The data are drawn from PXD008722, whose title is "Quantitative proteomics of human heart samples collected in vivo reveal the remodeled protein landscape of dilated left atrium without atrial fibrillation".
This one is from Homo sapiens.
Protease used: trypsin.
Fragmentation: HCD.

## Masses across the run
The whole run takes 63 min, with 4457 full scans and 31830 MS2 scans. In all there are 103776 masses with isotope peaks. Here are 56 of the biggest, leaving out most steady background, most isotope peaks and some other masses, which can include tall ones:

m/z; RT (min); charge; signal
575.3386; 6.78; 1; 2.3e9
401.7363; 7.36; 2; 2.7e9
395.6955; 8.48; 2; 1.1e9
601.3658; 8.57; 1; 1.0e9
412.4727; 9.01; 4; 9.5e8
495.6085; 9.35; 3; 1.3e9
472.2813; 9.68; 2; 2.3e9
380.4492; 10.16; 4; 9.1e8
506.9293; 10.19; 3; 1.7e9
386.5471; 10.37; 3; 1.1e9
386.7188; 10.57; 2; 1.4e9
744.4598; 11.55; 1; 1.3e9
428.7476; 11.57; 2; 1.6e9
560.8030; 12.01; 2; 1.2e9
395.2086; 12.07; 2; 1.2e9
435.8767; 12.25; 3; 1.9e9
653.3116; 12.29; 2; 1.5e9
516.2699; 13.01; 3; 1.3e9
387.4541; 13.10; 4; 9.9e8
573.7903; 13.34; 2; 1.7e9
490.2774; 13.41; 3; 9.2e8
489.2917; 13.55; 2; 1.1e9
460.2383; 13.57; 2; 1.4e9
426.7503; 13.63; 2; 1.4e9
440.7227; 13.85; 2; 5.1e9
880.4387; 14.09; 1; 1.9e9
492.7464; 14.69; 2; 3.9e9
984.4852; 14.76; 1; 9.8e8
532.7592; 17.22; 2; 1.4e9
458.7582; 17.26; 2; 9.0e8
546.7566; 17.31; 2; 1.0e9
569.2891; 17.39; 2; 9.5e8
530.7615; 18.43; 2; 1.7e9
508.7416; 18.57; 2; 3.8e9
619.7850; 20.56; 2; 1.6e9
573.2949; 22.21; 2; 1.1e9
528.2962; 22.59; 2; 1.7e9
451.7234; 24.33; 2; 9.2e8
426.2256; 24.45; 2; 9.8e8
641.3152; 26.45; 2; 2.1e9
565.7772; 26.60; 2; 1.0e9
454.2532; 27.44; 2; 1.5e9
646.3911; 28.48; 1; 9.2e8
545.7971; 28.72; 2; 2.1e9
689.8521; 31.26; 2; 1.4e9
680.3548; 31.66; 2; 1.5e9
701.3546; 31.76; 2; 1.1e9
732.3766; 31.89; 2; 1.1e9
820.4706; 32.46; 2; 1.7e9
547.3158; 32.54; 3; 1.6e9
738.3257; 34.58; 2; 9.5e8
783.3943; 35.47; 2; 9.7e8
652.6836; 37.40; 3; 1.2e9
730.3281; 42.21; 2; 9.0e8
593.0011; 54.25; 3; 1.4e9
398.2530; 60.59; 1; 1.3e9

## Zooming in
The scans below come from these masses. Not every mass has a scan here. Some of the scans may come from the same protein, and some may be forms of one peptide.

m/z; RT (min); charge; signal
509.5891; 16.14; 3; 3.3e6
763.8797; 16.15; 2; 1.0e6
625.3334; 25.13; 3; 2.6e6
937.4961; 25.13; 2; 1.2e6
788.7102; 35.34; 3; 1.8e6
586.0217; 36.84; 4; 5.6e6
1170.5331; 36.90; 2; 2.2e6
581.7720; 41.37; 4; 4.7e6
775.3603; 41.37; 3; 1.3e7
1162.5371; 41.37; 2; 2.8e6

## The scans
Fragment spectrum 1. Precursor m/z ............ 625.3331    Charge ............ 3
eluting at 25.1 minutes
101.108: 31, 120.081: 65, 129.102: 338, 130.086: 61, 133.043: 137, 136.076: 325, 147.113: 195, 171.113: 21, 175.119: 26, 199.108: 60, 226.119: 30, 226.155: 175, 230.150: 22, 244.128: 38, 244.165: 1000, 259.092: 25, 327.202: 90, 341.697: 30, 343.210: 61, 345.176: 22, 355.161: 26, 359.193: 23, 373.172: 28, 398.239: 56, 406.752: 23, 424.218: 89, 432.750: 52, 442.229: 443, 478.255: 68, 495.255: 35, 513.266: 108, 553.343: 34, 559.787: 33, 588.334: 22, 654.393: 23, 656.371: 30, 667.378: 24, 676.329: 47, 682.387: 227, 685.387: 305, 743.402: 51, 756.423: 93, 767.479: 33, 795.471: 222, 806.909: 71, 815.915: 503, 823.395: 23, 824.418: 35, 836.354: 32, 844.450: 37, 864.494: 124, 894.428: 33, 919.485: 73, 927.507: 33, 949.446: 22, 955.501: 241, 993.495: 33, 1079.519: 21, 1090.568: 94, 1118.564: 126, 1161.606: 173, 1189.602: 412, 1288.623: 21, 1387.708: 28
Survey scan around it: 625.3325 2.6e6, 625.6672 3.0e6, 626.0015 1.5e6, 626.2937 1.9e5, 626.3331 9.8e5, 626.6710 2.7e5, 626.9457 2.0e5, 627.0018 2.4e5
Match: VSRPLELC(+57.02)YAPTKDPK
Match confidence: 0.99
What each peak is:
- 147.113: y_1
- 244.165: y_2
- 359.193: y_3
- 588.334: y_5
- 685.387: y_6
- 756.423: y_7
- 919.485: y_8
- 1079.519: y_9
- 844.450: y_14^2
- 343.210: b_3
- 553.343: b_5
- 682.387: b_6
- 341.697: b_6^2
- 795.471: b_7
- 398.239: b_7^2
- 955.501: b_8
- 478.255: b_8^2
- 1118.564: b_9
- 559.787: b_9^2
- 1189.602: b_10
- 1387.708: b_12
- 815.915: b_14^2
- 129.102: y_1-H2O
- 130.086: y_1-NH3
- 226.155: y_2-H2O
- 667.378: y_6-H2O
- 806.909: b_14-H2O^2
- 654.393: a_6
- 767.479: a_7
- 927.507: a_8
- 1090.568: a_9
- 1161.606: a_10
- 171.113: int(PT-CO)
- 199.108: int(PT)
- 230.150: int(TK)
- 244.128: int(KD)
- 327.202: int(PTK)
- 345.176: int(TKD)
- 442.229: int(PTKD)
- 101.108: imm K
- 133.043: imm C(cam)
- 136.076: imm Y

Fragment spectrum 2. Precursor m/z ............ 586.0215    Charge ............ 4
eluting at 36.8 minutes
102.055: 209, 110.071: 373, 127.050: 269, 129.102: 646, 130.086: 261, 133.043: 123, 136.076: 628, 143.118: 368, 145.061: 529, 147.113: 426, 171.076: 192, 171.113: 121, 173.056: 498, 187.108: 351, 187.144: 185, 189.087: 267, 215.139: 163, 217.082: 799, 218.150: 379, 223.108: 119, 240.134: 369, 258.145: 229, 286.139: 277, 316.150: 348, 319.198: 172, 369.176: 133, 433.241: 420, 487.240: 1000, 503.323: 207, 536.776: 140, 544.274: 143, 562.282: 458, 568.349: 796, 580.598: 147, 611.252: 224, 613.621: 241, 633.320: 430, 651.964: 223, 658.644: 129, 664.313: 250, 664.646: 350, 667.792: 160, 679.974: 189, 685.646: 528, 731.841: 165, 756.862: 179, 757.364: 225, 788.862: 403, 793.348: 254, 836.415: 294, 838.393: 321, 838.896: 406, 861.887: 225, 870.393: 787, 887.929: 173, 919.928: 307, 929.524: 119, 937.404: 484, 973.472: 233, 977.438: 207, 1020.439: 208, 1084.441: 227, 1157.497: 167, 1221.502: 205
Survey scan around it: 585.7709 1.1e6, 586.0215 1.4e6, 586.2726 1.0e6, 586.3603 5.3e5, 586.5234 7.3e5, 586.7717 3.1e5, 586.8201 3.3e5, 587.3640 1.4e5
Match: DGLTDVYNKIHM(+15.99)GSC(+57.02)AENTAK as its M+1 isotope
Match confidence: 0.98
What each peak is:
- 147.113: y_1
- 218.150: y_2
- 319.198: y_3
- 433.241: y_4
- 562.282: y_5
- 633.320: y_6
- 793.348: y_7
- 937.404: y_9
- 1084.441: y_10
- 1221.502: y_11
- 611.252: y_11^2
- 667.792: y_12^2
- 731.841: y_13^2
- 788.862: y_14^2
- 870.393: y_15^2
- 580.598: y_15^3
- 919.928: y_16^2
- 613.621: y_16^3
- 977.438: y_17^2
- 651.964: y_17^3
- 685.646: y_18^3
- 173.056: b_2
- 286.139: b_3
- 129.102: y_1-H2O
- 130.086: y_1-NH3
- 544.274: y_5-H2O
- 1020.439: y_10-CH4SO
- 1157.497: y_11-CH4SO
- 756.862: y_14-CH4SO^2
- 838.393: y_15-CH4SO^2
- 861.887: y_15-NH3^2
- 887.929: y_16-CH4SO^2
- 369.176: b_4-H2O
- 145.061: a_2
- 258.145: a_3
- 143.118: int(GL-CO)
- 171.113: int(GL)
- 187.144: int(LT-CO)
- 189.087: int(TD-CO)
- 215.139: int(LT)
- 217.082: int(TD)
- 316.150: int(TDV)
- 102.055: imm E
- 110.071: imm H
- 133.043: imm C(cam)
- 136.076: imm Y
- 757.364: y_14-CH4SO^2 isotope
- 838.896: y_15-CH4SO^2 isotope

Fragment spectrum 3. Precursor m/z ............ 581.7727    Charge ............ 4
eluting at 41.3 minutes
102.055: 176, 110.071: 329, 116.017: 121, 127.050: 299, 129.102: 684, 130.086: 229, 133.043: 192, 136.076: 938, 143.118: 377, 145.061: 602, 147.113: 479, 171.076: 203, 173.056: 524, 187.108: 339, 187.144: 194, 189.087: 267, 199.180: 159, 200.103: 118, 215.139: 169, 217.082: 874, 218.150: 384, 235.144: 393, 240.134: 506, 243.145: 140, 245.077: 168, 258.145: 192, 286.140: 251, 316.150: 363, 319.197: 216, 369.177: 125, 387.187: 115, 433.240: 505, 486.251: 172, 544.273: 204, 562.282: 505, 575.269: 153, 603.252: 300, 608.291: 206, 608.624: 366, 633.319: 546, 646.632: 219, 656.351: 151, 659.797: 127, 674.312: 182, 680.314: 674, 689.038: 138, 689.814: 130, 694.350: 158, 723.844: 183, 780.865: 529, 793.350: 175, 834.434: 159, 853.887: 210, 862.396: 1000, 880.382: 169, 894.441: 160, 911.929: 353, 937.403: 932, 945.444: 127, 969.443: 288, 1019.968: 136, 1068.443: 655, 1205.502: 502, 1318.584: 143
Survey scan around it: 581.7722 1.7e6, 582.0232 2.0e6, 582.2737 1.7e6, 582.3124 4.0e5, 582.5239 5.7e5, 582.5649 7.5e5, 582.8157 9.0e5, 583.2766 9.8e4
Match: DGLTDVYNKIHMGSC(+57.02)AENTAK
Match confidence: 0.99
What each peak is:
- 147.113: y_1
- 218.150: y_2
- 319.197: y_3
- 433.240: y_4
- 562.282: y_5
- 633.319: y_6
- 793.350: y_7
- 880.382: y_8
- 937.403: y_9
- 1068.443: y_10
- 1205.502: y_11
- 603.252: y_11^2
- 1318.584: y_12
- 659.797: y_12^2
- 723.844: y_13^2
- 780.865: y_14^2
- 862.396: y_15^2
- 575.269: y_15^3
- 911.929: y_16^2
- 608.291: y_16^3
- 969.443: y_17^2
- 646.632: y_17^3
- 1019.968: y_18^2
- 680.314: y_18^3
- 173.056: b_2
- 286.140: b_3
- 387.187: b_4
- 129.102: y_1-H2O
- 130.086: y_1-NH3
- 544.273: y_5-H2O
- 853.887: y_15-NH3^2
- 369.177: b_4-H2O
- 145.061: a_2
- 258.145: a_3
- 187.144: int(LT-CO)
- 189.087: int(TD-CO)
- 215.139: int(LT)
- 217.082: int(TD)
- 243.145: int(NK)
- 316.150: int(TDV)
- 102.055: imm E
- 110.071: imm H
- 133.043: imm C(cam)
- 136.076: imm Y
- 608.624: y_16^3 isotope

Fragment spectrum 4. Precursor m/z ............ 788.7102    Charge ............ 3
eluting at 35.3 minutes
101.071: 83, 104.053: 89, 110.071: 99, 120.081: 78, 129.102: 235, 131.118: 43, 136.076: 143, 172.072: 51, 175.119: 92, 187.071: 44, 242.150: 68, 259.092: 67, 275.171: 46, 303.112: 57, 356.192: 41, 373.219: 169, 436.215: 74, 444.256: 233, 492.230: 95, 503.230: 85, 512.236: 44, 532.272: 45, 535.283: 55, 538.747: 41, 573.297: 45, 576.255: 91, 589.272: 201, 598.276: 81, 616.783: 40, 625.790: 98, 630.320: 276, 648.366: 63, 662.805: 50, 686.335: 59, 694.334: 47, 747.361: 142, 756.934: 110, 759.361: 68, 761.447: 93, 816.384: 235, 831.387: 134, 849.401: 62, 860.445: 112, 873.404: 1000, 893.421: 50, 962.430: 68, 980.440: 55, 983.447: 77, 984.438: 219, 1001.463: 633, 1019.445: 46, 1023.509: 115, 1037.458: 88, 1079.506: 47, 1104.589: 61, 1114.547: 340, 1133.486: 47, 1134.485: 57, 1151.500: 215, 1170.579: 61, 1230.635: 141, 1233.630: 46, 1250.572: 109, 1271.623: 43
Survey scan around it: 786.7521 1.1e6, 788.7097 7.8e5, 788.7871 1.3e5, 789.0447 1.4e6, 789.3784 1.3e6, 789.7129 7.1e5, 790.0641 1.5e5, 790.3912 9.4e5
Match: EEVKEAYMGNVLQGGEGQ(+0.98)APTR
Match confidence: 0.99
What each peak is:
- 175.119: y_1
- 373.219: y_3
- 444.256: y_4
- 573.297: y_5
- 630.320: y_6
- 759.361: y_7
- 816.384: y_8
- 873.404: y_9
- 1001.463: y_10
- 1114.547: y_11
- 259.092: b_2
- 686.335: b_6
- 849.401: b_7
- 980.440: b_8
- 1037.458: b_9
- 1151.500: b_10
- 576.255: b_10^2
- 1250.572: b_11
- 625.790: b_11^2
- 356.192: y_3-NH3
- 983.447: y_10-H2O
- 984.438: y_10-NH3
- 492.230: y_10-H2O^2
- 598.276: b_5-NH3
- 831.387: b_7-H2O
- 962.430: b_8-H2O
- 1019.445: b_9-H2O
- 1133.486: b_10-H2O
- 1134.485: b_10-NH3
- 616.783: b_11-H2O^2
- 172.072: int(GN)
- 187.071: int(GE)
- 242.150: int(LQ)
- 303.112: int(MGN)
- 101.071: imm Q
- 104.053: imm M
- 136.076: imm Y

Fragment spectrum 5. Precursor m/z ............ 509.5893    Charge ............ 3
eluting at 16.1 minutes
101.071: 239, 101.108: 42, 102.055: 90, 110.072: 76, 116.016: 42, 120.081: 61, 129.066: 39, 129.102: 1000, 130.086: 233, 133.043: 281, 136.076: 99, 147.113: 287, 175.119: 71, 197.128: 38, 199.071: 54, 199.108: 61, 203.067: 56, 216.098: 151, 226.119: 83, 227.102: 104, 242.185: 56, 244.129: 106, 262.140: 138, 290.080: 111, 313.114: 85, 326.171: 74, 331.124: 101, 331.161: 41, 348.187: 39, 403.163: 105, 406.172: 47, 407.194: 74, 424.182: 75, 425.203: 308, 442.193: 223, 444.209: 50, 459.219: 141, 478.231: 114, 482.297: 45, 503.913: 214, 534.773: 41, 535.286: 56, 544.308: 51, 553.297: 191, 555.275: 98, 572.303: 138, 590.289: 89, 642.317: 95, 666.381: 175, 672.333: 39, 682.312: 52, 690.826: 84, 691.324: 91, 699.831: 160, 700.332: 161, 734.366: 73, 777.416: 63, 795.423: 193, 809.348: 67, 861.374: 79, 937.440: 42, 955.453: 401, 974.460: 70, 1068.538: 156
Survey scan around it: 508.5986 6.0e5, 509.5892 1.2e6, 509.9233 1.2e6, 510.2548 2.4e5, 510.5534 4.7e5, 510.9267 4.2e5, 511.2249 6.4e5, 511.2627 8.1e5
Match: KDSQIC(+57.02)ELKYDK
Match confidence: 0.99
What each peak is:
- 147.113: y_1
- 262.140: y_2
- 425.203: y_3
- 553.297: y_4
- 666.381: y_5
- 795.423: y_6
- 955.453: y_7
- 478.231: y_7^2
- 1068.538: y_8
- 534.773: y_8^2
- 642.317: y_10^2
- 699.831: y_11^2
- 244.129: b_2
- 331.161: b_3
- 459.219: b_4
- 572.303: b_5
- 861.374: b_7
- 974.460: b_8
- 690.826: b_11^2
- 129.102: y_1-H2O
- 130.086: y_1-NH3
- 407.194: y_3-H2O
- 535.286: y_4-H2O
- 777.416: y_6-H2O
- 937.440: y_7-H2O
- 590.289: y_9-NH3^2
- 691.324: y_11-NH3^2
- 226.119: b_2-H2O
- 227.102: b_2-NH3
- 442.193: b_4-NH3
- 555.275: b_5-NH3
- 682.312: b_11-NH3^2
- 101.108: a_1
- 544.308: a_5
- 503.913: p-NH3^3
- 203.067: int(DS)
- 216.098: int(SQ)
- 242.185: int(LK)
- 290.080: int(C(+57.02)E)
- 313.114: int(DSQ-H2O)
- 331.124: int(DSQ)
- 403.163: int(IC(+57.02)E)
- 444.209: int(DSQI)
- 101.071: imm Q
- 102.055: imm E
- 133.043: imm C(cam)
- 136.076: imm Y
- 700.332: y_11^2 isotope

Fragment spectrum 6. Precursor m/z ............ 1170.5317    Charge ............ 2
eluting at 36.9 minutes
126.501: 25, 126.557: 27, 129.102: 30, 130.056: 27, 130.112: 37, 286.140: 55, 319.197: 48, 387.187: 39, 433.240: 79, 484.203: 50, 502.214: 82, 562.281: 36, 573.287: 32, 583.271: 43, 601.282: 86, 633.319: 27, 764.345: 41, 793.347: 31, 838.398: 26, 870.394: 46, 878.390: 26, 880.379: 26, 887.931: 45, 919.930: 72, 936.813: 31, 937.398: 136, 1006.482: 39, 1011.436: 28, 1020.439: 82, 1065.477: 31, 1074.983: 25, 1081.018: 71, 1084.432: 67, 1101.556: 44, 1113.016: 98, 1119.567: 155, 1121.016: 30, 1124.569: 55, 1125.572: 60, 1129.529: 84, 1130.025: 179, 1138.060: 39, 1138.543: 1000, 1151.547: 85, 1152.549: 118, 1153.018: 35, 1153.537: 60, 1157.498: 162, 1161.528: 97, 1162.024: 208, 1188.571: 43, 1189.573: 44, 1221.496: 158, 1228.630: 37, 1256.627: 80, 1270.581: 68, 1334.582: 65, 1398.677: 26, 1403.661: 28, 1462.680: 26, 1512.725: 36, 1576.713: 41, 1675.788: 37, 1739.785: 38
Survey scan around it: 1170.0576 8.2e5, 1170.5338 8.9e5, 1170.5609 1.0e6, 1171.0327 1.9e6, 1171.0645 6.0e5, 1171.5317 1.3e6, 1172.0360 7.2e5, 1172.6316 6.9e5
Compared with scan 3, the neutral mass is about 15.99 Da heavier. Shared peaks include that scan's b_4, y_3, y_4, y_5, y_6, y_7, y_8 and y_9. Moved by the same mass, divided by the ion's charge: scan 3's y_10 to 1084.432, y_11 to 1221.496, y_12 to 1334.582, y_15^2 to 870.394, y_16^2 to 919.930.
Match: DGLTDVYNKIHM(+15.99)GSC(+57.02)AENTAK
Match confidence: 0.99
What each peak is:
- 319.197: y_3
- 433.240: y_4
- 562.281: y_5
- 633.319: y_6
- 793.347: y_7
- 880.379: y_8
- 937.398: y_9
- 1084.432: y_10
- 1221.496: y_11
- 1334.582: y_12
- 1462.680: y_13
- 1576.713: y_14
- 1739.785: y_15
- 870.394: y_15^2
- 919.930: y_16^2
- 1113.016: y_20^2
- 286.140: b_3
- 387.187: b_4
- 502.214: b_5
- 601.282: b_6
- 764.345: b_7
- 878.390: b_8
- 1006.482: b_9
- 1119.567: b_10
- 1256.627: b_11
- 1403.661: b_12
- 1011.436: b_18^2
- 129.102: y_1-H2O
- 1020.439: y_10-CH4SO
- 1157.498: y_11-CH4SO
- 1270.581: y_12-CH4SO
- 1398.677: y_13-CH4SO
- 1512.725: y_14-CH4SO
- 1675.788: y_15-CH4SO
- 838.398: y_15-CH4SO^2
- 887.931: y_16-CH4SO^2
- 1081.018: y_20-CH4SO^2
- 484.203: b_5-H2O
- 583.271: b_6-H2O
- 1101.556: b_10-H2O
- 573.287: a_6
- 1228.630: a_11
- 1161.528: p-H2O^2
- 1162.024: p-NH3^2

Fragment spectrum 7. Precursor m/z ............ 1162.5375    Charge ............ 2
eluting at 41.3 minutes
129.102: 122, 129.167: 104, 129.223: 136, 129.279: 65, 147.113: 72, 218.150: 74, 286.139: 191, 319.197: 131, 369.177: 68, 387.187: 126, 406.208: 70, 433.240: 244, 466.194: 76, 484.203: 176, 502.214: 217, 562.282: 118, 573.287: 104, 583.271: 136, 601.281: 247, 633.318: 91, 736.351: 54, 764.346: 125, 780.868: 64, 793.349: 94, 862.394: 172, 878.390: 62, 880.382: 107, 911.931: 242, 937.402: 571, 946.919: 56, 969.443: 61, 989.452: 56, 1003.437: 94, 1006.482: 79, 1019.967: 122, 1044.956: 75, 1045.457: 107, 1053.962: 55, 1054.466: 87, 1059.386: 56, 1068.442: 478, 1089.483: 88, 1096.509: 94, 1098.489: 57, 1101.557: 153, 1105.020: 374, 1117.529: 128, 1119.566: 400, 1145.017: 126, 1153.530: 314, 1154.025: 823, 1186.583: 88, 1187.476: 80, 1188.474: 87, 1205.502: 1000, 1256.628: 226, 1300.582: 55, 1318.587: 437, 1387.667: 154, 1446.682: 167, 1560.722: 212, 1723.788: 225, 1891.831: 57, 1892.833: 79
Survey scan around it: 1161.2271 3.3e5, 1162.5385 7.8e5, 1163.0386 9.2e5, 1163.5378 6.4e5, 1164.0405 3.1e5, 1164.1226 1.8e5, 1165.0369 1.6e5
The same neutral mass as scan 3, at another charge and at about the same time. Shared peaks include that scan's y_10, y_11, y_12, y_14^2, y_15^2, y_16^2, y_17^2 and y_18^2.
Match: DGLTDVYNKIHMGSC(+57.02)AENTAK
Match confidence: 0.99
What each peak is:
- 147.113: y_1
- 218.150: y_2
- 319.197: y_3
- 433.240: y_4
- 562.282: y_5
- 633.318: y_6
- 793.349: y_7
- 880.382: y_8
- 937.402: y_9
- 1068.442: y_10
- 1205.502: y_11
- 1318.587: y_12
- 1446.682: y_13
- 1560.722: y_14
- 780.868: y_14^2
- 1723.788: y_15
- 862.394: y_15^2
- 911.931: y_16^2
- 969.443: y_17^2
- 1019.967: y_18^2
- 1105.020: y_20^2
- 286.139: b_3
- 387.187: b_4
- 502.214: b_5
- 601.281: b_6
- 764.346: b_7
- 878.390: b_8
- 1006.482: b_9
- 1119.566: b_10
- 1256.628: b_11
- 1387.667: b_12
- 1891.831: b_17
- 1003.437: b_18^2
- 1053.962: b_19^2
- 1089.483: b_20^2
- 129.102: y_1-H2O
- 1188.474: y_11-NH3
- 1300.582: y_12-H2O
- 1096.509: y_20-NH3^2
- 369.177: b_4-H2O
- 484.203: b_5-H2O
- 583.271: b_6-H2O
- 989.452: b_9-NH3
- 1101.557: b_10-H2O
- 1044.956: b_19-H2O^2
- 1045.457: b_19-NH3^2
- 573.287: a_6
- 736.351: a_7
- 1153.530: p-H2O^2
- 1154.025: p-NH3^2
- 406.208: int(YNK)
- 1054.466: b_19^2 isotope
- 1892.833: b_17 isotope

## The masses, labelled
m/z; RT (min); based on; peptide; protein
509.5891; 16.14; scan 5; KDSQIC(+57.02)ELKYDK; MANF
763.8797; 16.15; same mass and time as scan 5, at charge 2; KDSQIC(+57.02)ELKYDK; MANF
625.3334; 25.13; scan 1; VSRPLELC(+57.02)YAPTKDPK; RING1
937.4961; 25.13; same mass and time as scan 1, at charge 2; VSRPLELC(+57.02)YAPTKDPK; RING1
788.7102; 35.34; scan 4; EEVKEAYMGNVLQGGEGQ(+0.98)APTR; ACAT1
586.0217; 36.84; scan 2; DGLTDVYNKIHM(+15.99)GSC(+57.02)AENTAK as its M+1 isotope; ACAT1
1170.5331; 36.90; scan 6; DGLTDVYNKIHM(+15.99)GSC(+57.02)AENTAK; ACAT1
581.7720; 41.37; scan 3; DGLTDVYNKIHMGSC(+57.02)AENTAK; ACAT1
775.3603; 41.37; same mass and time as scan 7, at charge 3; DGLTDVYNKIHMGSC(+57.02)AENTAK; ACAT1
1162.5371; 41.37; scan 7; DGLTDVYNKIHMGSC(+57.02)AENTAK; ACAT1

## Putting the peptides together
- Scans 2, 3, 4, 6 and 7: 2 peptides of Acetyl-CoA acetyltransferase, mitochondrial (ACAT1, P24752). These scans cover residues 84-105 and 182-202 of its 427 residues.